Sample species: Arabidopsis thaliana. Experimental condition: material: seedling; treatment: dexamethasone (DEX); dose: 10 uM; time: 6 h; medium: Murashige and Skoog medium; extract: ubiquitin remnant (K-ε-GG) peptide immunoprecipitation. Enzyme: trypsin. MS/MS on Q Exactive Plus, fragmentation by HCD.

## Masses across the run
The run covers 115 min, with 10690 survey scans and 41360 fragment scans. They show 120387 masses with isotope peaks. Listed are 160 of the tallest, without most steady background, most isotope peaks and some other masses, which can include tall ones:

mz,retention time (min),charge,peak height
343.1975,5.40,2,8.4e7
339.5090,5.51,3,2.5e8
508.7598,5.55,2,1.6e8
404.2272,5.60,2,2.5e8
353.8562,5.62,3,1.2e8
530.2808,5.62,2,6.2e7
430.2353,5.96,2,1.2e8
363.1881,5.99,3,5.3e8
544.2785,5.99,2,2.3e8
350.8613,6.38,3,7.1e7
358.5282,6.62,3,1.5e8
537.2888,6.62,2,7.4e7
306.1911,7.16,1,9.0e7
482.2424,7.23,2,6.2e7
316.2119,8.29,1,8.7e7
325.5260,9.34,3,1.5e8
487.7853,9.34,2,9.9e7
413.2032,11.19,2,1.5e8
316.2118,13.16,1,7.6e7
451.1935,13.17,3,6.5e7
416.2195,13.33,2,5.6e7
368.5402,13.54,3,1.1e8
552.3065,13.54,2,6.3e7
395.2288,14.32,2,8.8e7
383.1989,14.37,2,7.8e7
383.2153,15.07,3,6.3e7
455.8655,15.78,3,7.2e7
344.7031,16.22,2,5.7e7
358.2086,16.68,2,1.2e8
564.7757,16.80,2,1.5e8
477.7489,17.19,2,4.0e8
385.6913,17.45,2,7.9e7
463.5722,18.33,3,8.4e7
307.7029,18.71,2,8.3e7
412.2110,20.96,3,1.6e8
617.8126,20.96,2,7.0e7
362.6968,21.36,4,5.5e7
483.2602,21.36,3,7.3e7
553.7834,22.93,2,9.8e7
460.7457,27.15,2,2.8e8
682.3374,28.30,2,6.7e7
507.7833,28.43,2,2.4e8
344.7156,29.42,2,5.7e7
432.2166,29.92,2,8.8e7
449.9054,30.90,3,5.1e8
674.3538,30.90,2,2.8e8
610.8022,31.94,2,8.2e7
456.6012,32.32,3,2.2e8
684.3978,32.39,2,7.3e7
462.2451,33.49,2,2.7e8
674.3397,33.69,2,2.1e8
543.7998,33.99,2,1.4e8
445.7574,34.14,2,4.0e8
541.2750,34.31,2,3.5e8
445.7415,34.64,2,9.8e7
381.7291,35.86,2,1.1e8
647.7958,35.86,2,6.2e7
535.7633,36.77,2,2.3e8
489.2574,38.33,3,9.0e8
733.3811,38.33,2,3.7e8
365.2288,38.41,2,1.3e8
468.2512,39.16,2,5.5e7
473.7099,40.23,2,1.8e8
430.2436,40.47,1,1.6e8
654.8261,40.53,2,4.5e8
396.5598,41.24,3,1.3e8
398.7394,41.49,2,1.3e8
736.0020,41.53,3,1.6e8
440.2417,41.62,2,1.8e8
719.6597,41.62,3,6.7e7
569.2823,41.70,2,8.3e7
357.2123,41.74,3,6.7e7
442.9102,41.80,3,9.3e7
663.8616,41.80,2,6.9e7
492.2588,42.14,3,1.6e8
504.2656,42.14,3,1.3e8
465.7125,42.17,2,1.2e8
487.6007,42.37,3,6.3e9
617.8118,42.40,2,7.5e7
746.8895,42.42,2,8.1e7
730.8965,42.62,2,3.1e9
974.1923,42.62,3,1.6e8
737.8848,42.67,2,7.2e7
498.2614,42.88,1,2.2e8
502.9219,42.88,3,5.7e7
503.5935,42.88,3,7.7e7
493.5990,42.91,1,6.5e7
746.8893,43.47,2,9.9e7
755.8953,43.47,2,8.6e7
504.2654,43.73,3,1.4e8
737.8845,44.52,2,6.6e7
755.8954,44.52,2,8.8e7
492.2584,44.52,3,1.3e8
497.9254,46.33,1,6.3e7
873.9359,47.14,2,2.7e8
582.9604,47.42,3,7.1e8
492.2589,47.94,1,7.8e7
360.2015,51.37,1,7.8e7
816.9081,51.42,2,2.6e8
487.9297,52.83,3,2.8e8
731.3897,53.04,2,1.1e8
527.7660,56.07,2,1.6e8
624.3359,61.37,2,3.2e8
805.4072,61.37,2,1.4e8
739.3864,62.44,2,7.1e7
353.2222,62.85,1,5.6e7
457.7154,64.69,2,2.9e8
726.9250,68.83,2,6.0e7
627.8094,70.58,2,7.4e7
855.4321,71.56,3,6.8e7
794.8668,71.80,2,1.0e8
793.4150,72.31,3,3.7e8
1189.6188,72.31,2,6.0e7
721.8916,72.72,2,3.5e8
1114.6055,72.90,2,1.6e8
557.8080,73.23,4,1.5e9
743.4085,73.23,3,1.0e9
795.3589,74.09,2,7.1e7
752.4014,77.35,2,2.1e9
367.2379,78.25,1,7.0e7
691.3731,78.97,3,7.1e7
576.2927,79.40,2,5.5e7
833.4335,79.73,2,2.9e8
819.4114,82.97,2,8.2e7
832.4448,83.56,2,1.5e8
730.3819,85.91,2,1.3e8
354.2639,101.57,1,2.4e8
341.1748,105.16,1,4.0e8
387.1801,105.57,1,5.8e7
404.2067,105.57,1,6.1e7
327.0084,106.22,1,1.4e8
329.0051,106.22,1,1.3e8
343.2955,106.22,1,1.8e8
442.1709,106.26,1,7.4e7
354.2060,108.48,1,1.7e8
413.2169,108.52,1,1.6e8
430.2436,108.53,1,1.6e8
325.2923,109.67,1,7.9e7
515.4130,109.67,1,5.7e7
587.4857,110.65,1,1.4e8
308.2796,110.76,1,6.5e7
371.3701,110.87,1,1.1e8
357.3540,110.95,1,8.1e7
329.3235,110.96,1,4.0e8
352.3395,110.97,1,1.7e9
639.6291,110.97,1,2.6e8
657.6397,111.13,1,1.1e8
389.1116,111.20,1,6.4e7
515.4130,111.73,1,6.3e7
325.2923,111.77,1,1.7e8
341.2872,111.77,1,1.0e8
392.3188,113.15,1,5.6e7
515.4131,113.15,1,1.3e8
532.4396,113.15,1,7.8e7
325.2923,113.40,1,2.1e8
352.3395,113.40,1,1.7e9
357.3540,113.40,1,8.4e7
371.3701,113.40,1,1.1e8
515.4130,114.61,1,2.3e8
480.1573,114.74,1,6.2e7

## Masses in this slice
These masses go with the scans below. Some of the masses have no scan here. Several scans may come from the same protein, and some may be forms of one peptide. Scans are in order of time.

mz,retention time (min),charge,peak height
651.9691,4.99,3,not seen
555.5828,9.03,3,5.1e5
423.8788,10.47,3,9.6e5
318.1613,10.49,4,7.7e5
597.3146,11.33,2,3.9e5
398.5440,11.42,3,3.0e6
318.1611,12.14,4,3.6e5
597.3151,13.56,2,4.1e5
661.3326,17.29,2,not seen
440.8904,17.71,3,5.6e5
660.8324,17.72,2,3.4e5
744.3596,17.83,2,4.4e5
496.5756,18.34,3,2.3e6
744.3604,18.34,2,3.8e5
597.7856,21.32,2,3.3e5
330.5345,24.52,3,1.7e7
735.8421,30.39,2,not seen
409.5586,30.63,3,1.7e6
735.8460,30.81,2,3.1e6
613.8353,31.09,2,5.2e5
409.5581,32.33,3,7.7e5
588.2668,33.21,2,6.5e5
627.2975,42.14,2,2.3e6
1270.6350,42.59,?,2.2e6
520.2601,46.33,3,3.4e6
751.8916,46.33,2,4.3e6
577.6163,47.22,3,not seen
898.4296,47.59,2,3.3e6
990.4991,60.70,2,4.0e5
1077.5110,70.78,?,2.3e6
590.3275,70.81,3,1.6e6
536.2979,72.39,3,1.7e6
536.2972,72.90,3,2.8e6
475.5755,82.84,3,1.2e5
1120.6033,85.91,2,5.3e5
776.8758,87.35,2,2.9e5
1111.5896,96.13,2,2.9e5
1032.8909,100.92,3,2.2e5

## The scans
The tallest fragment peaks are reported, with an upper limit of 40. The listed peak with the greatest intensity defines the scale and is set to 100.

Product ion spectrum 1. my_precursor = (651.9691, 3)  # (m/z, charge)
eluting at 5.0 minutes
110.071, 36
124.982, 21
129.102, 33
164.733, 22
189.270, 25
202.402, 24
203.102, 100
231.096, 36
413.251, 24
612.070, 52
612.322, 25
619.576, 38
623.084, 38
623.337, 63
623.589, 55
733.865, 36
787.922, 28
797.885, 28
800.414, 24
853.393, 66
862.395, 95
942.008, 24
Call: no confident match

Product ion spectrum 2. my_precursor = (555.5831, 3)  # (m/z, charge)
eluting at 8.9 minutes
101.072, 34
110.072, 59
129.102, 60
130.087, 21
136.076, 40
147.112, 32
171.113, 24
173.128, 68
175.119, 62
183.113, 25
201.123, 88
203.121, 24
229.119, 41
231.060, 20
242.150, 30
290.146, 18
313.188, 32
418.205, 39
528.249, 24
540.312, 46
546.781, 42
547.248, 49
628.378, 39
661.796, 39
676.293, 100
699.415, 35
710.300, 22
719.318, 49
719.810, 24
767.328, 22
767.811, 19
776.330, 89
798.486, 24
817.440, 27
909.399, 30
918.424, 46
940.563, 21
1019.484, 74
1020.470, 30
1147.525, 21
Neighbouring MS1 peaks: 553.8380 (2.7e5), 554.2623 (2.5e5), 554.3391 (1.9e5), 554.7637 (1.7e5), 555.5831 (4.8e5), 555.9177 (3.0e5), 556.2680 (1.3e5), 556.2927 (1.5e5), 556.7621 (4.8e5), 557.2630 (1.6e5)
Call: IDDSSQTK[GG]EEQDR
Probability: 0.99
Source protein: hypothetical protein (AT9943_LOCUS21258, A0A7G2FDD8)
Assigned peaks: {"immonium Q": 101.07, "y(1)": 175.12, "a(2)": 201.12, "b(2)": 229.12, "DD internal": 231.06, "y(2)": 290.15, "y(3)": 418.21, "y(4)": 547.25, "y(5)": 676.29, "y(11)-NH3 2+": 710.30, "y(12)-H2O 2+": 767.33, "y(12)-NH3 2+": 767.81, "y(12) 2+": 776.33, "y(6)": 918.42, "y(7)": 1019.48, "y(8)": 1147.53}

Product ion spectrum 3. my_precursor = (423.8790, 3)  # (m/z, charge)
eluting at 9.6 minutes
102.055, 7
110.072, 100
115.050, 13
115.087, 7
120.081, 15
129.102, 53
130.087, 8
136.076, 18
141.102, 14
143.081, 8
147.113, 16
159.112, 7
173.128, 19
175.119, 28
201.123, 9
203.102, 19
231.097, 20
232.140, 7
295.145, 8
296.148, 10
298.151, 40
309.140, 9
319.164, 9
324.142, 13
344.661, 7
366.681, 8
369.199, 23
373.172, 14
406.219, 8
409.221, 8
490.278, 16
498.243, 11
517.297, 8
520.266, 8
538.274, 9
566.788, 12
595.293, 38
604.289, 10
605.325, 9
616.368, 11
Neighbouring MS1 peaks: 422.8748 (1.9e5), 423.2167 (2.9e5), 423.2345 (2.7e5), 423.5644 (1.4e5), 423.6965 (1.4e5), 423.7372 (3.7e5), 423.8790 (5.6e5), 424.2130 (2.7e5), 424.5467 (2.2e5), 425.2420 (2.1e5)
Call: HWLTHPEHGR
Probability: 0.99
Source protein: UDP-glycosyltransferase 74B1 (UGT74B1, O48676)
Assigned peaks: {"immonium E": 102.06, "immonium H": 110.07, "y(1)": 175.12, "y(2)": 232.14, "a(2)": 296.15, "y(5) 2+": 298.15, "b(2)": 324.14, "y(6) 2+": 366.68, "y(3)": 369.20, "y(4)": 498.24, "b(4)-H2O": 520.27, "b(4)": 538.27, "y(9) 2+": 566.79, "y(5)": 595.29}

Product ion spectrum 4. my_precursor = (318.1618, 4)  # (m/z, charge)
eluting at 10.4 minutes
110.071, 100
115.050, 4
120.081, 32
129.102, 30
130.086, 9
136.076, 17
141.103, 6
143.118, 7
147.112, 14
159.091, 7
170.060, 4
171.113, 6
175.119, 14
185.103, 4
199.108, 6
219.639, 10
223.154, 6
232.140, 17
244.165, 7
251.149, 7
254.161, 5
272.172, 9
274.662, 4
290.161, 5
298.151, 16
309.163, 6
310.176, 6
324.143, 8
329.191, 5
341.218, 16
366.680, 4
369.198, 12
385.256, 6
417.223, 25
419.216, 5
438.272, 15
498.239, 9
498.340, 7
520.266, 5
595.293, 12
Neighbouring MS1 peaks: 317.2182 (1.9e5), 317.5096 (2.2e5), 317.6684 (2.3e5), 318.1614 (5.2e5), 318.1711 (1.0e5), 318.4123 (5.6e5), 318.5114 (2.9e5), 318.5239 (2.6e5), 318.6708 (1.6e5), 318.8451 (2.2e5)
Same neutral mass as scan 3, at another charge. Recurring here: that scan's b(2), y(1), y(2), y(3), y(4), y(5), y(5) 2+ and y(6) 2+.
Call: HWLTHPEHGR
Probability: 0.99
Source protein: UDP-glycosyltransferase 74B1 (UGT74B1, O48676)
Assigned peaks: {"immonium H": 110.07, "immonium W": 159.09, "y(1)": 175.12, "y(3) 2+": 185.10, "y(2)": 232.14, "y(5) 2+": 298.15, "b(2)": 324.14, "y(6) 2+": 366.68, "y(3)": 369.20, "b(3)-H2O": 419.22, "y(4)": 498.24, "b(4)-H2O": 520.27, "y(5)": 595.29}

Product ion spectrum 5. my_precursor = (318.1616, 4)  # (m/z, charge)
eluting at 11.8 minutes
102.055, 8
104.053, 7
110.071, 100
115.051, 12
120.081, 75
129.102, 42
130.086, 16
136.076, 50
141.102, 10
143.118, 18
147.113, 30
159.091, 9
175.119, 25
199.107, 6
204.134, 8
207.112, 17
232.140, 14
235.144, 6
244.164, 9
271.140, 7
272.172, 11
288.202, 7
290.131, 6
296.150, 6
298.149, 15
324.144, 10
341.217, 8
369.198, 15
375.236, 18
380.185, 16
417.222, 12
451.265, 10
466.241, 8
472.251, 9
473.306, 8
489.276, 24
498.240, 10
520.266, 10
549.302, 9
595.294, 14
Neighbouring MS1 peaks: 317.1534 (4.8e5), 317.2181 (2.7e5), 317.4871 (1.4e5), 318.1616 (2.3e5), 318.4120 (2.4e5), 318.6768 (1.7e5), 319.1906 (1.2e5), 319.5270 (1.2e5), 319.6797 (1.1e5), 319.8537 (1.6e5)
The same precursor as scan 4. Recurring here: scan 4's b(2), y(1), y(2), y(3), y(4), y(5) and y(5) 2+.
Call: HWLTHPEHGR
Probability: 0.99
Source protein: UDP-glycosyltransferase 74B1 (UGT74B1, O48676)
Assigned peaks: {"immonium E": 102.06, "immonium H": 110.07, "immonium W": 159.09, "y(1)": 175.12, "y(2)": 232.14, "a(2)": 296.15, "y(5) 2+": 298.15, "b(2)": 324.14, "y(3)": 369.20, "y(4)": 498.24, "b(4)-H2O": 520.27, "y(5)": 595.29}

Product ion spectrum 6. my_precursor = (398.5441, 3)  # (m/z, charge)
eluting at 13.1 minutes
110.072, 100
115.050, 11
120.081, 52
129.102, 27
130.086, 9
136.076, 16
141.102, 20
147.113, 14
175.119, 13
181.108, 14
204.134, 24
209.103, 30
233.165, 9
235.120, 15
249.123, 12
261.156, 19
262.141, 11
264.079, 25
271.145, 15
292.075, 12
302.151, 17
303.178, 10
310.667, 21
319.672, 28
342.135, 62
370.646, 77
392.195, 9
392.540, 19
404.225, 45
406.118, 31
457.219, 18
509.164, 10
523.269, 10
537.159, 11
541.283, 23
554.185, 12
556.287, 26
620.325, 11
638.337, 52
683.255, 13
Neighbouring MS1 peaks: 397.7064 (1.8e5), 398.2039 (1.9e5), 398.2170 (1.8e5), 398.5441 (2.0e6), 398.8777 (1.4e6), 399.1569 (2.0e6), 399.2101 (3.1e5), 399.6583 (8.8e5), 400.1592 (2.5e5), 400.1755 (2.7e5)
Call: HATFVPHTAGR
Probability: 0.99
Source protein: Small ribosomal subunit protein uS7z (RPS5A, Q9ZUT9) (or a close relative)
Assigned peaks: {"immonium H": 110.07, "immonium F": 120.08, "y(1)": 175.12, "a(2)": 181.11, "b(2)": 209.10, "PH internal": 235.12, "TF internal": 249.12, "y(5)-H2O 2+": 262.14, "y(5) 2+": 271.15, "y(3)": 303.18, "y(6)-H2O 2+": 310.67, "y(6) 2+": 319.67, "precursor-H2O 3+": 392.54, "y(4)": 404.23, "b(4)": 457.22, "y(5)-H2O": 523.27, "y(5)": 541.28, "b(5)": 556.29, "y(6)-H2O": 620.33, "y(6)": 638.34}

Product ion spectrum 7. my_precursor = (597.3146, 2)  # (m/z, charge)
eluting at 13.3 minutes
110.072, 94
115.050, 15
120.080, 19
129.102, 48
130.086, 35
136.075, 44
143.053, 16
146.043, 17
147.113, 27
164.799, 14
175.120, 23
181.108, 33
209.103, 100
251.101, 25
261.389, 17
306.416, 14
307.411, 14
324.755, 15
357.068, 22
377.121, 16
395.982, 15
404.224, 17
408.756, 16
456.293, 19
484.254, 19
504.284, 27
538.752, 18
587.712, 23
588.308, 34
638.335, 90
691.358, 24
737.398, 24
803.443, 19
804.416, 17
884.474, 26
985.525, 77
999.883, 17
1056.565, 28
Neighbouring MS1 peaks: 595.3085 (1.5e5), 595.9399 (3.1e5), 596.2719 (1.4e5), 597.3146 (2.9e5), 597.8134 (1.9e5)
The same neutral mass as scan 6, at another charge and at about the same time. Shared peaks include scan 6's b(2), y(1), y(4) and y(6).
Call: HATFVPHTAGR
Probability: 0.99
Source protein: Small ribosomal subunit protein uS7z (RPS5A, Q9ZUT9) (or a close relative)
Assigned peaks: {"immonium H": 110.07, "immonium F": 120.08, "y(1)": 175.12, "a(2)": 181.11, "b(2)": 209.10, "y(4)": 404.22, "y(9)-H2O 2+": 484.25, "precursor-H2O 2+": 588.31, "y(6)": 638.34, "y(7)": 737.40, "y(8)": 884.47, "y(9)": 985.53, "y(10)": 1056.57}

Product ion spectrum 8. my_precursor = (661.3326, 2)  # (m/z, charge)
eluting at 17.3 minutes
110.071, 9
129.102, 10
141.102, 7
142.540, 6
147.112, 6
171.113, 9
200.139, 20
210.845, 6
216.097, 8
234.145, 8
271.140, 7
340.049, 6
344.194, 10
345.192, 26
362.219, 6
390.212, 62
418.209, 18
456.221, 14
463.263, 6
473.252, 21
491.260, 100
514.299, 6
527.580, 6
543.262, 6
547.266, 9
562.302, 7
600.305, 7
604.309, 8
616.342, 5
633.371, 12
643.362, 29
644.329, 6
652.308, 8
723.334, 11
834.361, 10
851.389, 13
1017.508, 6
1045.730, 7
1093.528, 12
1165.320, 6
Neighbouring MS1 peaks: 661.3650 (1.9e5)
Call: NIK[GG]QATADMSK via the M+1 peak
Probability: 0.98
Source protein: Inorganic phosphate transporter 1-1 (PHT1-1, Q8VYM2) (or a close relative)
Assigned peaks: {"y(1)-H2O": 129.10, "y(1)": 147.11, "a(2)": 200.14, "y(2)": 234.15, "y(9) 2+": 547.27, "y(7)": 723.33, "y(8)-NH3": 834.36, "y(8)": 851.39, "y(9)": 1093.53}

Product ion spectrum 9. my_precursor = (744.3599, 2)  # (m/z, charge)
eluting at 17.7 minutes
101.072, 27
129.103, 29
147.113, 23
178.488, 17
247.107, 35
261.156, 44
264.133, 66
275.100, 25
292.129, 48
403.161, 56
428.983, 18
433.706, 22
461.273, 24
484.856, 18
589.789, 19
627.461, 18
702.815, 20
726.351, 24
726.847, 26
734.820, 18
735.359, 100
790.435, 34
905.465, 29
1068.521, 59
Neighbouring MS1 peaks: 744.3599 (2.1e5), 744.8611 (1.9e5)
Call: QYQYDSK[GG]TVNK
Probability: 0.99
Source protein: Vegetative storage protein 1 (VSP1, O49195)
Assigned peaks: {"a(1)": 101.07, "y(1)-H2O": 129.10, "y(1)": 147.11, "y(2)": 261.16, "a(2)": 264.13, "b(2)-NH3": 275.10, "b(2)": 292.13, "b(3)-NH3": 403.16, "y(4)": 461.27, "y(9)-H2O 2+": 589.79, "precursor-H2O 2+": 735.36, "y(6)": 790.44, "y(7)": 905.47, "y(8)": 1068.52}

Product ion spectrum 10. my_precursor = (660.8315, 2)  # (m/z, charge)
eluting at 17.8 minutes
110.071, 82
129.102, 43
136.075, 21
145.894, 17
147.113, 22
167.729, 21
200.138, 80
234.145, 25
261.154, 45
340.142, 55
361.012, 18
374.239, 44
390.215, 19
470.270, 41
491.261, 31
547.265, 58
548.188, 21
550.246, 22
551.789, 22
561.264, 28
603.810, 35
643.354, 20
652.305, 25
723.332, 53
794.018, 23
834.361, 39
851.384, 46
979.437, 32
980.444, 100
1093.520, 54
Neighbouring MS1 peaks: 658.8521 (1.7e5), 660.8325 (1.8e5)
Call: NIK[GG]QATADMSK
Probability: 0.98
Source protein: Inorganic phosphate transporter 1-1 (PHT1-1, Q8VYM2) (or a close relative)
Assigned peaks: {"y(1)-H2O": 129.10, "y(1)": 147.11, "a(2)": 200.14, "y(2)": 234.15, "b(3)": 470.27, "y(9) 2+": 547.27, "y(10) 2+": 603.81, "y(6)": 652.31, "y(7)": 723.33, "y(8)-NH3": 834.36, "y(8)": 851.38, "y(9)": 1093.52}

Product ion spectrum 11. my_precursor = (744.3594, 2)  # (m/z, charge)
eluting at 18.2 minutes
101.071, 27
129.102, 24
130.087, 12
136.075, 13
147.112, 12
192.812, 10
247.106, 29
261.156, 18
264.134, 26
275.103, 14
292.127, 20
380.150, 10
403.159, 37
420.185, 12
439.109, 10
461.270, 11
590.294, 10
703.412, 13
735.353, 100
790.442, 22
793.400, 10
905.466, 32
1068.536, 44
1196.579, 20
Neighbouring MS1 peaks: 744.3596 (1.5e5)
The same precursor as scan 9. Shared peaks include scan 9's b(2), y(1), y(2), y(4), y(6), y(7) and y(8).
Call: QYQYDSK[GG]TVNK
Probability: 0.99
Source protein: Vegetative storage protein 1 (VSP1, O49195)
Assigned peaks: {"a(1)": 101.07, "y(1)-H2O": 129.10, "y(1)-NH3": 130.09, "immonium Y": 136.08, "y(1)": 147.11, "y(2)": 261.16, "a(2)": 264.13, "b(2)-NH3": 275.10, "b(2)": 292.13, "b(3)-NH3": 403.16, "b(3)": 420.19, "y(4)": 461.27, "y(9)-NH3 2+": 590.29, "y(5)": 703.41, "precursor-H2O 2+": 735.35, "y(6)": 790.44, "y(7)": 905.47, "y(8)": 1068.54, "y(9)": 1196.58}

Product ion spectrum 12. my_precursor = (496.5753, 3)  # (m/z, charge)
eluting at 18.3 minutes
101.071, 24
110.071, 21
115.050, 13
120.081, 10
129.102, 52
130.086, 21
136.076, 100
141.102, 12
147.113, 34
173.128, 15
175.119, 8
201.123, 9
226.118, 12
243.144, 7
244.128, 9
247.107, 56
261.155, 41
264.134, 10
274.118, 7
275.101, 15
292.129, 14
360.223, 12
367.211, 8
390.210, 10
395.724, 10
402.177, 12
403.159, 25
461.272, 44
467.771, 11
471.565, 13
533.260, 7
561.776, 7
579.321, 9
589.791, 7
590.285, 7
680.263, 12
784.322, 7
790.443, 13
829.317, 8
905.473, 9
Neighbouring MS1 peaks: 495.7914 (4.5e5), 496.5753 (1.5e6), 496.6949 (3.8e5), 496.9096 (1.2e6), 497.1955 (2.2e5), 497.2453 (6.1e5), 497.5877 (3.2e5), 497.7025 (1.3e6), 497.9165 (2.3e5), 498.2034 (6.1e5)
Same neutral mass as scan 11, at another charge and at about the same time. Recurring here: that scan's b(2), y(1), y(2), y(4), y(6) and y(7).
Call: QYQYDSK[GG]TVNK
Probability: 0.99
Source protein: Vegetative storage protein 1 (VSP1, O49195)
Assigned peaks: {"a(1)": 101.07, "y(1)-H2O": 129.10, "y(1)-NH3": 130.09, "immonium Y": 136.08, "y(1)": 147.11, "TV-CO internal": 173.13, "TV internal": 201.12, "y(2)-H2O": 243.14, "y(2)-NH3": 244.13, "y(2)": 261.16, "a(2)": 264.13, "b(2)-H2O": 274.12, "b(2)-NH3": 275.10, "b(2)": 292.13, "y(3)": 360.22, "y(6) 2+": 395.72, "b(3)-H2O": 402.18, "b(3)-NH3": 403.16, "y(4)": 461.27, "y(9)-H2O 2+": 589.79, "y(9)-NH3 2+": 590.29, "b(5)-H2O": 680.26, "y(6)": 790.44, "y(7)": 905.47}

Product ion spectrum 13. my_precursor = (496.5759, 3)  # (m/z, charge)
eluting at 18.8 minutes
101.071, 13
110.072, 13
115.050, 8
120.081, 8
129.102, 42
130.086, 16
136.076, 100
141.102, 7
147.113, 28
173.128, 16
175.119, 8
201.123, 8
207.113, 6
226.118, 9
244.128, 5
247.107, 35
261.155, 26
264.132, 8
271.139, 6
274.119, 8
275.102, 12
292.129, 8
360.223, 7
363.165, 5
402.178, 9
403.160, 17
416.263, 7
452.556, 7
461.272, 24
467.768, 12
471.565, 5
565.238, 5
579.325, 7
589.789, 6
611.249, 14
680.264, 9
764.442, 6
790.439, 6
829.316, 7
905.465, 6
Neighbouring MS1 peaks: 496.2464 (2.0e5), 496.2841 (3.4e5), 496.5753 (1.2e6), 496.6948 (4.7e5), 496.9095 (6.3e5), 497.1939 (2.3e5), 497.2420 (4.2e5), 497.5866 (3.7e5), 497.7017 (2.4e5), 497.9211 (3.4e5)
The same neutral mass as scan 9, at another charge. Shared peaks include that scan's b(2), y(1), y(2), y(4), y(6) and y(7).
Call: QYQYDSK[GG]TVNK
Probability: 0.99
Source protein: Vegetative storage protein 1 (VSP1, O49195)
Assigned peaks: {"a(1)": 101.07, "y(1)-H2O": 129.10, "y(1)-NH3": 130.09, "immonium Y": 136.08, "y(1)": 147.11, "TV-CO internal": 173.13, "TV internal": 201.12, "y(2)-NH3": 244.13, "y(2)": 261.16, "a(2)": 264.13, "b(2)-H2O": 274.12, "b(2)-NH3": 275.10, "b(2)": 292.13, "y(3)": 360.22, "b(3)-H2O": 402.18, "b(3)-NH3": 403.16, "y(4)": 461.27, "b(4)-H2O": 565.24, "y(9)-H2O 2+": 589.79, "b(5)-H2O": 680.26, "y(6)": 790.44, "y(7)": 905.47}

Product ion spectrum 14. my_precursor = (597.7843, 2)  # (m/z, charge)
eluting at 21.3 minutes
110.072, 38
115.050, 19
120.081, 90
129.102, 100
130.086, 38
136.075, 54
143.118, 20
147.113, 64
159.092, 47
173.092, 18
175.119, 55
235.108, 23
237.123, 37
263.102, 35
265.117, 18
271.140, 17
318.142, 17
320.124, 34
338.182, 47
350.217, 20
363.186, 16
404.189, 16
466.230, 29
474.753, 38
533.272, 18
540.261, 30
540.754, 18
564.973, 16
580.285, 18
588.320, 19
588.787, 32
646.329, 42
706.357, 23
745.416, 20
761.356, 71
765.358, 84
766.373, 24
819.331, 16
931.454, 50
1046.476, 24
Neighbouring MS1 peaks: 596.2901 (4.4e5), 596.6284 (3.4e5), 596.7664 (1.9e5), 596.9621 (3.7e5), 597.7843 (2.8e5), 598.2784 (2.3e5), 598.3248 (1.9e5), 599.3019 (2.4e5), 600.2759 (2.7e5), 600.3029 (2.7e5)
Call: FDGIDK[GG]NDR via the M+1 peak
Probability: 0.99
Source protein: Cellulose synthase A catalytic subunit 3 [UDP-forming] (CESA3, Q941L0)
Assigned peaks: {"immonium F": 120.08, "y(1)": 175.12, "a(2)": 235.11, "b(2)": 263.10, "b(3)": 320.12, "y(3)": 404.19, "y(7) 2+": 466.23, "y(4)": 646.33, "y(5)": 761.36, "y(7)": 931.45, "y(8)": 1046.48}

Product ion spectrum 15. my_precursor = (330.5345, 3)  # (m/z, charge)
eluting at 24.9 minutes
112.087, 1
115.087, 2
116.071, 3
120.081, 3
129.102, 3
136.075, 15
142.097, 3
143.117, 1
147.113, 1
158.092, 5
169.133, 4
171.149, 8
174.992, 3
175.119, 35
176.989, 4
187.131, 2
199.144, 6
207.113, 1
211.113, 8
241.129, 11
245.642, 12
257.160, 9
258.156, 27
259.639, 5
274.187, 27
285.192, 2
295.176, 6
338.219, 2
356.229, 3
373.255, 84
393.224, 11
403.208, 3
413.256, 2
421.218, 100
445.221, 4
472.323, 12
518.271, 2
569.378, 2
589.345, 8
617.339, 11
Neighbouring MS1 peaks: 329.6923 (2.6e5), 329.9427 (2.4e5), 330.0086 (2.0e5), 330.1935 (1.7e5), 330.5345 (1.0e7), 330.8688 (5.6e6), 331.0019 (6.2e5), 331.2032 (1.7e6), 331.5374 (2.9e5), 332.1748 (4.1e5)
Call: TRYPVVVR
Probability: 0.99
Source protein: Photosystem I reaction center subunit IV B, chloroplastic (PSAE2, Q9S714) (or a close relative)
Assigned peaks: {"immonium R-NH3": 112.09, "immonium Y": 136.08, "y(1)-NH3": 158.09, "VV-CO internal": 171.15, "y(1)": 175.12, "y(3) 2+": 187.13, "VV internal": 199.14, "b(3) 2+": 211.11, "b(2)-NH3": 241.13, "y(2)-NH3": 257.16, "b(2)": 258.16, "b(4) 2+": 259.64, "y(2)": 274.19, "y(5) 2+": 285.19, "y(3)-NH3": 356.23, "y(3)": 373.26, "a(3)": 393.22, "b(3)-H2O": 403.21, "b(3)": 421.22, "y(4)": 472.32, "b(4)": 518.27, "y(5)": 569.38, "a(5)": 589.35, "b(5)": 617.34}

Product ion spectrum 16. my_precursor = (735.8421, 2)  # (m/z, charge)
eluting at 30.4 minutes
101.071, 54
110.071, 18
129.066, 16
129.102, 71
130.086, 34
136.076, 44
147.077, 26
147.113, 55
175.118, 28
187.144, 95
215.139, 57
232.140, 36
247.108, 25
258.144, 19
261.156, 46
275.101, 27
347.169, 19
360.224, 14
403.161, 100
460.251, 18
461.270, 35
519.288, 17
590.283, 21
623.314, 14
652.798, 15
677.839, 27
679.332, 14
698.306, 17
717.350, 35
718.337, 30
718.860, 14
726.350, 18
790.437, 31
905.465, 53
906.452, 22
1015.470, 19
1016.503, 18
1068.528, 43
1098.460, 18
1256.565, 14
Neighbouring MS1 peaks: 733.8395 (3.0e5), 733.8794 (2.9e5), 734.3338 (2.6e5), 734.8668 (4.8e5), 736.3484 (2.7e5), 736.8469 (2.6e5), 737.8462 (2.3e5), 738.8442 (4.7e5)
Compared with scan 12, this peptide measures about 17.03 Da lighter. The peaks in common include scan 12's y(1), y(2), y(3), y(4), y(6) and y(7). Shifted by that mass: scan 12's b(2) to 275.10.
Call: [Gln->pyro-Glu]-QYQYDSK[GG]TVNK
Probability: 0.90
Source protein: Vegetative storage protein 1 (VSP1, O49195)
Assigned peaks: {"immonium Q": 101.07, "y(1)-H2O": 129.10, "y(1)-NH3": 130.09, "immonium Y": 136.08, "y(1)": 147.11, "a(2)": 247.11, "y(2)": 261.16, "b(2)": 275.10, "y(3)": 360.22, "b(3)": 403.16, "y(4)": 461.27, "y(9)-NH3 2+": 590.28, "y(6)": 790.44, "y(7)": 905.47, "y(8)": 1068.53}

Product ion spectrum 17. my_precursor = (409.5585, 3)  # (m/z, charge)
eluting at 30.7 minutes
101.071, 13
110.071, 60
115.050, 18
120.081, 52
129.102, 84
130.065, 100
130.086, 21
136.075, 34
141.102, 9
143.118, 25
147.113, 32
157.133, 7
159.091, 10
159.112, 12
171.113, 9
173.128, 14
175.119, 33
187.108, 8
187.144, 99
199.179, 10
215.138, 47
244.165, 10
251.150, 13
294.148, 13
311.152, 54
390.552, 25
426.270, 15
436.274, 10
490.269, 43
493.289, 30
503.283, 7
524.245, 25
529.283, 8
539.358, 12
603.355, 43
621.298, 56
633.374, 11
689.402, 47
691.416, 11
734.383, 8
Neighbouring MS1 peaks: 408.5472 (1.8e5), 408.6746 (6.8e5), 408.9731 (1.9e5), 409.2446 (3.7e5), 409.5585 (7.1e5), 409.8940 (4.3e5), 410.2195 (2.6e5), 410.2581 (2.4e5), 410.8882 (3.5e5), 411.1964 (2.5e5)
Call: IK[GG]HLPDFSR
Probability: 0.95
Source protein: AT5g01210/F7J8_190 (At5g01210, Q9LFB5)
Assigned peaks: {"immonium H": 110.07, "immonium F": 120.08, "y(1)": 175.12, "y(5) 2+": 311.15, "b(3)": 493.29, "y(4)": 524.25, "y(5)": 621.30, "y(6)": 734.38}

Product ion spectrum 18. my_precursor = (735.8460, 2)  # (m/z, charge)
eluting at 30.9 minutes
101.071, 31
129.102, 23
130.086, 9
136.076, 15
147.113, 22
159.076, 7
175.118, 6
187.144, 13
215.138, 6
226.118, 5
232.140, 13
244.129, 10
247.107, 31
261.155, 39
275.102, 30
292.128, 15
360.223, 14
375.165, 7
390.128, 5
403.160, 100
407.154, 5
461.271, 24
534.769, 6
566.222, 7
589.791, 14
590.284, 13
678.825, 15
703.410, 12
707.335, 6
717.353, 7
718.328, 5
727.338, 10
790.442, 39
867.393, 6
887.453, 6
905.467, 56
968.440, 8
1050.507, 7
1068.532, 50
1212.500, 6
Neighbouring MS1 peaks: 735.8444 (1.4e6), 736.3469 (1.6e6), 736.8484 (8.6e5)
The same precursor as scan 16. Recurring here: that scan's b(3), y(1), y(2), y(3), y(4), y(6), y(7) and y(8).
Call: [Gln->pyro-Glu]-QYQYDSK[GG]TVNK
Probability: 0.99
Source protein: Vegetative storage protein 1 (VSP1, O49195)
Assigned peaks: {"immonium Q": 101.07, "y(1)-H2O": 129.10, "y(1)-NH3": 130.09, "immonium Y": 136.08, "y(1)": 147.11, "y(2)-NH3": 244.13, "a(2)": 247.11, "y(2)": 261.16, "b(2)": 275.10, "YQ internal": 292.13, "y(3)": 360.22, "a(3)": 375.17, "b(3)": 403.16, "QYD internal": 407.15, "y(4)": 461.27, "y(8) 2+": 534.77, "b(4)": 566.22, "y(9)-H2O 2+": 589.79, "y(9)-NH3 2+": 590.28, "y(5)": 703.41, "precursor-NH3 2+": 727.34, "y(6)": 790.44, "y(7)-H2O": 887.45, "y(7)": 905.47, "y(8)": 1068.53}

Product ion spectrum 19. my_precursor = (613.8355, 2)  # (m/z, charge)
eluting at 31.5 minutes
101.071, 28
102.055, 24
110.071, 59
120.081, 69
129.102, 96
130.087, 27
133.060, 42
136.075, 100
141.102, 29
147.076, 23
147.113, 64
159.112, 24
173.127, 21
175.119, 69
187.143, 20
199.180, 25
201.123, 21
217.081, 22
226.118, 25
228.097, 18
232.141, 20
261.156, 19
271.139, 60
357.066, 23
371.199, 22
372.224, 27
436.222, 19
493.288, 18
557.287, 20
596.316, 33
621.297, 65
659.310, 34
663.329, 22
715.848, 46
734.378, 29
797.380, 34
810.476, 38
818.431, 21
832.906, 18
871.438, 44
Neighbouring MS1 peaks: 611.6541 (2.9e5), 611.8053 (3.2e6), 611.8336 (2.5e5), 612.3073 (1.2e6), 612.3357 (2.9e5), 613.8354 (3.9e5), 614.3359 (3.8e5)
Same neutral mass as scan 17, in a different charge state. The peaks in common include scan 17's b(3), y(1), y(5) and y(6).
Call: IK[GG]HLPDFSR
Probability: 0.99
Source protein: AT5g01210/F7J8_190 (At5g01210, Q9LFB5)
Assigned peaks: {"immonium H": 110.07, "immonium F": 120.08, "y(1)": 175.12, "y(7) 2+": 436.22, "b(3)": 493.29, "y(8) 2+": 557.29, "y(5)": 621.30, "y(6)": 734.38, "y(7)": 871.44}

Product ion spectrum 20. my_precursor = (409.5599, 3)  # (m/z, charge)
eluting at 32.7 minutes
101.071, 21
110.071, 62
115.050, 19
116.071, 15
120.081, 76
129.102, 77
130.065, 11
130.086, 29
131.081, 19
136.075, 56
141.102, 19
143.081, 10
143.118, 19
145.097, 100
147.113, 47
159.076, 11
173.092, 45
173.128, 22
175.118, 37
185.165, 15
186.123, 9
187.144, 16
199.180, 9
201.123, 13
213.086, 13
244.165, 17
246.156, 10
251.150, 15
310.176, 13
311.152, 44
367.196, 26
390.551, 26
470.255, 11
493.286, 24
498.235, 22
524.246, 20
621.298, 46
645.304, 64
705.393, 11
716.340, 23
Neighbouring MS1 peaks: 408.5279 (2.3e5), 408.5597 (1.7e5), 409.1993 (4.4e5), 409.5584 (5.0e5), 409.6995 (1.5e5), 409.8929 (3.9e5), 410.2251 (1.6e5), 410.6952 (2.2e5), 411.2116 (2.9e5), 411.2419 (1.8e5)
Same neutral mass as scan 19, in a different charge state. Shared peaks include scan 19's b(3), y(1) and y(5).
Call: IK[GG]HLPDFSR
Probability: 0.98
Source protein: AT5g01210/F7J8_190 (At5g01210, Q9LFB5)
Assigned peaks: {"immonium H": 110.07, "immonium F": 120.08, "y(1)": 175.12, "y(5) 2+": 311.15, "b(3)": 493.29, "y(4)": 524.25, "y(5)": 621.30}

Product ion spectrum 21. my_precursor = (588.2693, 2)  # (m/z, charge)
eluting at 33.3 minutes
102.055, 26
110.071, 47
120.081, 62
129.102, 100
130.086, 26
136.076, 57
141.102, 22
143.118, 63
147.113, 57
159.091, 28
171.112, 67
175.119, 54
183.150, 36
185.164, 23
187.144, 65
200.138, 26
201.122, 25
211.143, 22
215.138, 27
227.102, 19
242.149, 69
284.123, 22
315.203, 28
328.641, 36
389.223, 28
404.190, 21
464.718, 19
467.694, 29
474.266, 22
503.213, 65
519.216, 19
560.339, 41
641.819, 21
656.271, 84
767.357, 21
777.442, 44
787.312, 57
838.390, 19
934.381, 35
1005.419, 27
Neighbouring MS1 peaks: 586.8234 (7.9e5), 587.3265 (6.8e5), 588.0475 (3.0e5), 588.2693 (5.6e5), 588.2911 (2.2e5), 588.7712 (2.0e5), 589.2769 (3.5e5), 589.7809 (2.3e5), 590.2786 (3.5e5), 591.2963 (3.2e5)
Call: GLAFMHDNDR
Probability: 0.99
Source protein: Protein kinase domain-containing protein (AXX17_At5g16450, A0A178UAA2)
Assigned peaks: {"immonium H": 110.07, "immonium F": 120.08, "a(2)": 143.12, "b(2)": 171.11, "y(1)": 175.12, "b(3)": 242.15, "y(5) 2+": 328.64, "y(3)": 404.19, "y(7) 2+": 467.69, "y(8) 2+": 503.21, "y(4)": 519.22, "y(5)": 656.27, "y(6)": 787.31, "y(7)": 934.38, "y(8)": 1005.42}

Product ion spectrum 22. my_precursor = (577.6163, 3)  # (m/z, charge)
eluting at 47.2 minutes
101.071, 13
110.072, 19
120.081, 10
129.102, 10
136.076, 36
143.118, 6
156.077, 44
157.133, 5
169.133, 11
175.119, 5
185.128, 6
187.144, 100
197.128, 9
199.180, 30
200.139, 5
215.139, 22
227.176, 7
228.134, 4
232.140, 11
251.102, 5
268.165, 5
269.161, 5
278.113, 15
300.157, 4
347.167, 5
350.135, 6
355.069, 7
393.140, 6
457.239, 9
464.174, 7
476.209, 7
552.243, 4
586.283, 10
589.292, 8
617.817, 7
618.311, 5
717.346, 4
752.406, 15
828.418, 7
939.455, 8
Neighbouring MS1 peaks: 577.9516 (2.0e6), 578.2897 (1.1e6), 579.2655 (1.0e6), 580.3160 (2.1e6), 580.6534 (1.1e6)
Call: unassigned

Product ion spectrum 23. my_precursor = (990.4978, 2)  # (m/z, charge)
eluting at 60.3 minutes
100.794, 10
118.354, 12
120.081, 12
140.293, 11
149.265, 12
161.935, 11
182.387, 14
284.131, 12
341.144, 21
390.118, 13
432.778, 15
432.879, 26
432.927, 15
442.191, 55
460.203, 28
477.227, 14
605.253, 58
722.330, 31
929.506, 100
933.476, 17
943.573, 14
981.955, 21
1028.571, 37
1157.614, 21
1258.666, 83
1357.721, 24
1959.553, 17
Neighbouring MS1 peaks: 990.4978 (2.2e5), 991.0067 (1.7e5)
Call: [Acetyl]-ATSGTYVTEVPLK[GG]GSADK
Probability: 0.90
Source protein: MLP-like protein 329 (MLP329, Q9ZVF2)
Assigned peaks: {"b(4)-H2O": 341.14, "b(5)-H2O": 442.19, "b(5)": 460.20, "y(5)": 477.23, "b(6)-H2O": 605.25, "b(7)": 722.33, "y(8)": 929.51, "y(9)": 1028.57, "y(10)": 1157.61, "y(11)": 1258.67, "y(12)": 1357.72}

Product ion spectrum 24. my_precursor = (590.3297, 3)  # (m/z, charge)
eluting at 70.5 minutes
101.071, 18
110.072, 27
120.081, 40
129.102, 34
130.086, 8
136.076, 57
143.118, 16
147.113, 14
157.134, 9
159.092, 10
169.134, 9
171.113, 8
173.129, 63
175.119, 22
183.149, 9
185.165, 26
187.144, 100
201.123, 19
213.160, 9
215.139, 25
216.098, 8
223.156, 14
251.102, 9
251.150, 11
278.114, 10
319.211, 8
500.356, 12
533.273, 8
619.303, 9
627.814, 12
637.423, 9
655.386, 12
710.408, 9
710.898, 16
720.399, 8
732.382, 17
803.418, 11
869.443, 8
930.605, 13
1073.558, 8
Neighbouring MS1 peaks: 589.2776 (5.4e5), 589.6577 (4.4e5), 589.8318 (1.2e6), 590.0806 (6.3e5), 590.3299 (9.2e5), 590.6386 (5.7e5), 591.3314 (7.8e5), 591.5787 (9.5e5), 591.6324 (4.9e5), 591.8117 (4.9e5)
Call: IVDPVGLGNVAWK[GG]ER via the M+2 peak
Probability: 0.80
Source protein: Cellulose synthase A catalytic subunit 3 [UDP-forming] (CESA3, Q941L0), if the peptide is right
Assigned peaks: {"immonium W": 159.09, "y(1)": 175.12, "a(2)": 185.17, "b(2)": 213.16, "y(12) 2+": 720.40, "y(4)": 732.38, "y(5)": 803.42, "y(8)": 1073.56}

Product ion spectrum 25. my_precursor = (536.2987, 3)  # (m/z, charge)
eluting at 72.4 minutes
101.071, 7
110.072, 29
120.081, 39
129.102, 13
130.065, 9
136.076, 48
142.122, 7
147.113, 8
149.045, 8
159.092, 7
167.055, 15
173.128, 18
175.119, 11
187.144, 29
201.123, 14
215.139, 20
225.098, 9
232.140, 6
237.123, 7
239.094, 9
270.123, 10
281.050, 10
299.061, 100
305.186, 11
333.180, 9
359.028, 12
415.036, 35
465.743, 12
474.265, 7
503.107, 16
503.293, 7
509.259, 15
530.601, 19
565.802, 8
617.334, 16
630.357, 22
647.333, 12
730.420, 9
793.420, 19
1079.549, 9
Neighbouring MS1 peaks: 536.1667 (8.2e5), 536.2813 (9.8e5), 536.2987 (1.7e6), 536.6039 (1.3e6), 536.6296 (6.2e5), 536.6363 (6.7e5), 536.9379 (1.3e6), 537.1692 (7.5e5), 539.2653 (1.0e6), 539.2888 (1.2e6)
Call: ITTVLDSFLNNK[GG]K
Probability: 0.99
Source protein: AT5g01210/F7J8_190 (At5g01210, Q9LFB5)
Assigned peaks: {"immonium F": 120.08, "y(1)-H2O": 129.10, "y(1)": 147.11, "a(2)": 187.14, "b(2)": 215.14, "y(3)": 503.29, "y(4)": 617.33, "y(5)": 730.42, "y(8)": 1079.55}

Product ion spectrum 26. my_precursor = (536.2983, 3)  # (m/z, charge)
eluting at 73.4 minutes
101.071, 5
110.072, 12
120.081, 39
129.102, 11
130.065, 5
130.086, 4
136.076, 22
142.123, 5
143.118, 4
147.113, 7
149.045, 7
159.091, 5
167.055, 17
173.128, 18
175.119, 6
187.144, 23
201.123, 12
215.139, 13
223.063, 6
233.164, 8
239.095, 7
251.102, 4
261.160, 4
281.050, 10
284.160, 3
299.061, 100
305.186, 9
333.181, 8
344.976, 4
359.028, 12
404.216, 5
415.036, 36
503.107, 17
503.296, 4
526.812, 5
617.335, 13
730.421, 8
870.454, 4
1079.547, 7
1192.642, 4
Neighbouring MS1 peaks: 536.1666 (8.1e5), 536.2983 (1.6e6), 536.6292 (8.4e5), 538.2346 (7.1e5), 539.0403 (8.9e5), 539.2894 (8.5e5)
Same precursor as scan 25. Shared peaks include scan 25's b(2), y(1), y(3), y(4), y(5) and y(8).
Call: ITTVLDSFLNNK[GG]K
Probability: 0.99
Source protein: AT5g01210/F7J8_190 (At5g01210, Q9LFB5)
Assigned peaks: {"immonium F": 120.08, "y(1)-H2O": 129.10, "y(1)-NH3": 130.09, "y(1)": 147.11, "a(2)": 187.14, "b(2)": 215.14, "y(3)": 503.30, "y(4)": 617.34, "y(5)": 730.42, "y(8)": 1079.55, "y(9)": 1192.64}

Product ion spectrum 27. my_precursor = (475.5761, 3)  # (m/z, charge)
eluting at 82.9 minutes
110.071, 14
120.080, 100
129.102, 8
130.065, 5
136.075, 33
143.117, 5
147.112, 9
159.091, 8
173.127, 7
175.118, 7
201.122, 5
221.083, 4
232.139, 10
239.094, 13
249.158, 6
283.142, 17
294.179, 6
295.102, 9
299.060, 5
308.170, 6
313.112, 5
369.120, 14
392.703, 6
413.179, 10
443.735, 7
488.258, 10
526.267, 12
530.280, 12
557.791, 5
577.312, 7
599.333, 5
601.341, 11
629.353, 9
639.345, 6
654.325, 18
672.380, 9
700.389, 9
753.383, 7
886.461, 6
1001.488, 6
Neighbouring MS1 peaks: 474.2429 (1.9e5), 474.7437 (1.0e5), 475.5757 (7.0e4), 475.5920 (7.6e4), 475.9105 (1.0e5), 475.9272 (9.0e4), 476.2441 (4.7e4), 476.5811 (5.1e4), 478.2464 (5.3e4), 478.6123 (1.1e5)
Call: FYLDWAVHAFR
Probability: 0.99
Source protein: 5-methyltetrahydropteroyltriglutamate--homocysteine methyltransferase 3, chloroplastic (MS3, Q0WNZ5)
Assigned peaks: {"immonium H": 110.07, "immonium F": 120.08, "immonium Y": 136.08, "immonium W": 159.09, "y(1)": 175.12, "a(2)": 283.14, "AVH internal": 308.17, "y(7) 2+": 443.74, "y(4)": 530.28, "y(9) 2+": 557.79, "y(5)": 629.35, "y(6)": 700.39, "y(7)": 886.46, "y(8)": 1001.49}

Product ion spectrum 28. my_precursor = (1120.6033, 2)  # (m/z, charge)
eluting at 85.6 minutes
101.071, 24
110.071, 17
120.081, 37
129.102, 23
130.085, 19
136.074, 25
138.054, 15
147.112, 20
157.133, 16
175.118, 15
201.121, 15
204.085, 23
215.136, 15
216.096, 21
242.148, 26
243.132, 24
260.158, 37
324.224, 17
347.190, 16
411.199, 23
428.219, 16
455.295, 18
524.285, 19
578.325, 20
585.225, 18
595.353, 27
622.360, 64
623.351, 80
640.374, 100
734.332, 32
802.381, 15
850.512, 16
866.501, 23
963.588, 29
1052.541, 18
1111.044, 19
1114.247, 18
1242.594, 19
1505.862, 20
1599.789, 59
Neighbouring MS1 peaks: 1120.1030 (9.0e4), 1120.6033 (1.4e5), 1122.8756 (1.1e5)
Call: QGK[GG]LVPLLTEAGAIADNSSQL via the M+1 peak
Probability: 0.90
Source protein: Glutaredoxin-C1 (GRXC1, Q8L8T2)
Assigned peaks: {"a(1)": 101.07, "LT internal": 215.14, "SQ internal": 216.10, "y(2)-H2O": 242.15, "y(2)-NH3": 243.13, "y(2)": 260.16, "PLL internal": 324.22, "y(3)": 347.19, "b(3)-NH3": 411.20, "b(3)": 428.22, "K[GG]LV internal": 455.30, "b(4)-NH3": 524.29, "b(5)-H2O": 622.36, "b(5)-NH3": 623.35, "b(5)": 640.37, "y(7)": 734.33, "b(7)": 850.51, "b(8)": 963.59, "b(14)": 1505.86}

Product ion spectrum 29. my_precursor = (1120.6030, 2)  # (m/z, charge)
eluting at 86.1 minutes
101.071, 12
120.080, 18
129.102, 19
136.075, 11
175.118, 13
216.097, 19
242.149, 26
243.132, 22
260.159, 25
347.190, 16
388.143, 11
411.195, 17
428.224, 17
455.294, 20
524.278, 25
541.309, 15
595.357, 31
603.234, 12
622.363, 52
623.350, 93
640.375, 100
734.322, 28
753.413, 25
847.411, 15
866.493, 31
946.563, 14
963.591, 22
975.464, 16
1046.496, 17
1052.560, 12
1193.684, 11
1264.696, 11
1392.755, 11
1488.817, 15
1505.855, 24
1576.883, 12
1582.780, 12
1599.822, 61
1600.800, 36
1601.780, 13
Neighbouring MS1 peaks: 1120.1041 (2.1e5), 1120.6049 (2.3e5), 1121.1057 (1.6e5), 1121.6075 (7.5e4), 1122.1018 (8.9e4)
Call: QGK[GG]LVPLLTEAGAIADNSSQL via the M+1 peak
Probability: 0.99
Source protein: Glutaredoxin-C1 (GRXC1, Q8L8T2)
Assigned peaks: {"a(1)": 101.07, "SQ internal": 216.10, "y(2)-H2O": 242.15, "y(2)-NH3": 243.13, "y(2)": 260.16, "y(3)": 347.19, "ADNS internal": 388.14, "b(3)-NH3": 411.20, "b(3)": 428.22, "K[GG]LV internal": 455.29, "b(4)-NH3": 524.28, "b(4)": 541.31, "b(5)-H2O": 622.36, "b(5)-NH3": 623.35, "b(5)": 640.38, "y(7)": 734.32, "y(8)": 847.41, "b(8)-NH3": 946.56, "b(8)": 963.59, "y(10)": 975.46, "y(11)": 1046.50, "b(10)": 1193.68, "b(11)": 1264.70, "b(13)": 1392.76, "b(14)-NH3": 1488.82, "b(14)": 1505.86, "b(15)": 1576.88, "y(16)-NH3": 1582.78, "y(16)": 1599.82}

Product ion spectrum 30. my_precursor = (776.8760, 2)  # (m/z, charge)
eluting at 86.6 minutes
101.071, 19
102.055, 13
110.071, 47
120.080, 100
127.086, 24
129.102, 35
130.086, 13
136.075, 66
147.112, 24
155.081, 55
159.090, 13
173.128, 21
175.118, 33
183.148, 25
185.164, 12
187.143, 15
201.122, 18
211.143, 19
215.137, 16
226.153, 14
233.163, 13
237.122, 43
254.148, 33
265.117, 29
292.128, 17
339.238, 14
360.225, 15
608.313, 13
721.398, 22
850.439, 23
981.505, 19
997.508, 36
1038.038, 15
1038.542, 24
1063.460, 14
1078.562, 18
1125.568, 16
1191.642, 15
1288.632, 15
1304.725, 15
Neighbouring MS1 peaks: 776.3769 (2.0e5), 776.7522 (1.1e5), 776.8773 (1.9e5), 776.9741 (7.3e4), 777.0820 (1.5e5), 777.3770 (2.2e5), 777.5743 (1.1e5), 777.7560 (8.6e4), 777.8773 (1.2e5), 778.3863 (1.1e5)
Call: TYYQFEFTVQAR
Probability: 0.99
Source protein: PsbP-like protein 1, chloroplastic (PPL1, P82538)
Assigned peaks: {"immonium Q": 101.07, "immonium E": 102.06, "immonium F": 120.08, "immonium Y": 136.08, "TV-CO internal": 173.13, "y(1)": 175.12, "TV internal": 201.12, "a(2)": 237.12, "b(2)": 265.12, "YQ internal": 292.13, "y(6)": 721.40, "y(7)": 850.44, "y(8)": 997.51, "y(9)": 1125.57, "y(10)": 1288.63}

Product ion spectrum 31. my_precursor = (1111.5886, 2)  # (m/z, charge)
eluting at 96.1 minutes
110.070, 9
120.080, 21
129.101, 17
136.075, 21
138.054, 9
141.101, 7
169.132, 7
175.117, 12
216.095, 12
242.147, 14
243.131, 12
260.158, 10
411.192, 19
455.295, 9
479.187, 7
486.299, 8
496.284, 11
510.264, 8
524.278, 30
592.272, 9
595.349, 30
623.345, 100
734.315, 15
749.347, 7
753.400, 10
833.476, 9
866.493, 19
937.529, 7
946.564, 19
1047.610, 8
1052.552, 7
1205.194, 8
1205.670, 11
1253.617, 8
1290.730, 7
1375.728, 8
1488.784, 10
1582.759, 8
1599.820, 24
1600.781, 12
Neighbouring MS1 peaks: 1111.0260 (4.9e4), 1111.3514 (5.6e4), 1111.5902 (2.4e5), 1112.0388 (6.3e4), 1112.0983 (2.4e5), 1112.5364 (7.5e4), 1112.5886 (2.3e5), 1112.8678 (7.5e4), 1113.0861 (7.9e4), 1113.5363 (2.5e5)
Call: [Gln->pyro-Glu]-QGK[GG]LVPLLTEAGAIADNSSQL
Probability: 0.90
Source protein: Glutaredoxin-C1 (GRXC1, Q8L8T2)
Assigned peaks: {"y(2)-H2O": 242.15, "y(2)-NH3": 243.13, "y(2)": 260.16, "b(3)": 411.19, "K[GG]LV internal": 455.30, "a(4)": 496.28, "b(4)": 524.28, "a(5)": 595.35, "b(5)": 623.35, "b(7)": 833.48, "b(8)": 946.56, "b(9)": 1047.61, "y(16)": 1599.82}

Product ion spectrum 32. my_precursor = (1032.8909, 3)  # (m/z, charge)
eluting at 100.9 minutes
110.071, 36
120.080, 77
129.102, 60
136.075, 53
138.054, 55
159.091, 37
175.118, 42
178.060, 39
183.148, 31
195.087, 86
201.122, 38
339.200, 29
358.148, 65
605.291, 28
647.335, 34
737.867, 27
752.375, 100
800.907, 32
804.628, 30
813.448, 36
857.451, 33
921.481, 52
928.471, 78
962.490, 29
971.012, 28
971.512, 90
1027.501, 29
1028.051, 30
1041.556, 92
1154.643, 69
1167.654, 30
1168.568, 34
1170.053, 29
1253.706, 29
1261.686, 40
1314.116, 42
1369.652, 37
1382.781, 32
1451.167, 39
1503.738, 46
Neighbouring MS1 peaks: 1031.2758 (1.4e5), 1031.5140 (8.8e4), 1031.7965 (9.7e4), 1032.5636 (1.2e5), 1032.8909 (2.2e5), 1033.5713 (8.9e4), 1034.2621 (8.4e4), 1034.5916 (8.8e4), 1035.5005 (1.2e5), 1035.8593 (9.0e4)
Call: HAM[Oxidation]EIIHLLSDLNPIQVIIDAIVNSGPR via the M+2 peak
Probability: 0.65
Runners-up: HAM[Oxidation]EIIHLLSDLNPIQ[Deamidated]VIIDAIVNSGPR via the M+1 peak 0.20
Source protein: Small ribosomal subunit protein uS7z (RPS5A, Q9ZUT9) (or a close relative)
Assigned peaks for the leading candidate: {"immonium H": 110.07, "y(1)": 175.12, "PIQ internal": 339.20, "b(13) 2+": 752.38, "b(14) 2+": 800.91, "y(8)": 813.45, "b(15) 2+": 857.45, "b(16) 2+": 921.48, "y(9)": 928.47, "b(17)-NH3 2+": 962.49, "b(17) 2+": 971.01, "b(17) 2+ 13C": 971.51, "y(10)": 1041.56, "y(11)": 1154.64, "y(12)": 1253.71, "b(13)": 1503.74}

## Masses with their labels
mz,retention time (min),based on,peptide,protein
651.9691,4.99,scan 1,unknown,-
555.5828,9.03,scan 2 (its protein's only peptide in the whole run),IDDSSQTK[GG]EEQDR,hypothetical protein (A0A7G2FDD8) (rests on one peptide)
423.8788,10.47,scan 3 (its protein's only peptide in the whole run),HWLTHPEHGR,UGT74B1 (rests on one peptide)
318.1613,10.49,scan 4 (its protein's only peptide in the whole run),HWLTHPEHGR,UGT74B1 (rests on one peptide)
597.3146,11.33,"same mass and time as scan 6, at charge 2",HATFVPHTAGR,RPS5A (or a close relative)
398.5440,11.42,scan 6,HATFVPHTAGR,RPS5A (or a close relative)
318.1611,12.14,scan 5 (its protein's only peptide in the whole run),HWLTHPEHGR,UGT74B1 (rests on one peptide)
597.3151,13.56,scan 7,HATFVPHTAGR,RPS5A (or a close relative)
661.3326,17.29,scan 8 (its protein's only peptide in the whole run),NIK[GG]QATADMSK via the M+1 peak,PHT1-1 (or a close relative) (rests on one peptide)
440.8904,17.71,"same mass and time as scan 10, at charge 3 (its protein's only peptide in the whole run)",NIK[GG]QATADMSK,PHT1-1 (or a close relative) (rests on one peptide)
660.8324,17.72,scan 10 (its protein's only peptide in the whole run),NIK[GG]QATADMSK,PHT1-1 (or a close relative) (rests on one peptide)
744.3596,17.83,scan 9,QYQYDSK[GG]TVNK,VSP1
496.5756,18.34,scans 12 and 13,QYQYDSK[GG]TVNK,VSP1
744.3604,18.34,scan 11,QYQYDSK[GG]TVNK,VSP1
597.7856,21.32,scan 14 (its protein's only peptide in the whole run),FDGIDK[GG]NDR via the M+1 peak,CESA3 (rests on one peptide)
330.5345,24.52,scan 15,TRYPVVVR,PSAE2 (or a close relative)
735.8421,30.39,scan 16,[Gln->pyro-Glu]-QYQYDSK[GG]TVNK,VSP1
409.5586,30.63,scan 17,IK[GG]HLPDFSR,AT5g01210/F7J8_190 (Q9LFB5)
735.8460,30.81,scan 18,[Gln->pyro-Glu]-QYQYDSK[GG]TVNK,VSP1
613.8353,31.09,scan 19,IK[GG]HLPDFSR,AT5g01210/F7J8_190 (Q9LFB5)
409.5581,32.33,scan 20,IK[GG]HLPDFSR,AT5g01210/F7J8_190 (Q9LFB5)
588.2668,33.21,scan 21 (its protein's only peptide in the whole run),GLAFMHDNDR,Protein kinase domain-containing protein (A0A178UAA2) (rests on one peptide)
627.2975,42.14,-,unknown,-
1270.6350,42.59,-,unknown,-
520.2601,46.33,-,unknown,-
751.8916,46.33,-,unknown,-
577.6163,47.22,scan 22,unknown,-
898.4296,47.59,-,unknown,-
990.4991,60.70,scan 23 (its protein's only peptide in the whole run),[Acetyl]-ATSGTYVTEVPLK[GG]GSADK,MLP329 (rests on one peptide)
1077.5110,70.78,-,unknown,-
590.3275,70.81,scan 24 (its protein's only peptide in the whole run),IVDPVGLGNVAWK[GG]ER via the M+2 peak (uncertain),"CESA3, if the peptide is right (rests on one peptide)"
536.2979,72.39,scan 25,ITTVLDSFLNNK[GG]K,AT5g01210/F7J8_190 (Q9LFB5)
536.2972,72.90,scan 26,ITTVLDSFLNNK[GG]K,AT5g01210/F7J8_190 (Q9LFB5)
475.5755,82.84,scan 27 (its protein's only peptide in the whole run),FYLDWAVHAFR,MS3 (rests on one peptide)
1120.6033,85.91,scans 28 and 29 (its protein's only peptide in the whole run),QGK[GG]LVPLLTEAGAIADNSSQL via the M+1 peak,GRXC1 (rests on one peptide)
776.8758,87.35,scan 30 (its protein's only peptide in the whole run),TYYQFEFTVQAR,PPL1 (rests on one peptide)
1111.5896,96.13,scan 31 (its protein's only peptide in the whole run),[Gln->pyro-Glu]-QGK[GG]LVPLLTEAGAIADNSSQL,GRXC1 (rests on one peptide)
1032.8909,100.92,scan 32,HAM[Oxidation]EIIHLLSDLNPIQVIIDAIVNSGPR via the M+2 peak (uncertain),RPS5A (or a close relative)

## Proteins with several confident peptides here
- Scans 6, 7 and 32: 2 peptides of Small ribosomal subunit protein uS7z (RPS5A, Q9ZUT9). These scans cover residues 48-58 and 98-125 of its 207 residues. Each could also come from a close relative.
- Scans 17, 19, 20, 25 and 26: 2 peptides of AT5g01210/F7J8_190 (At5g01210, Q9LFB5). These scans cover residues 187-195 and 266-278 of its 475 residues.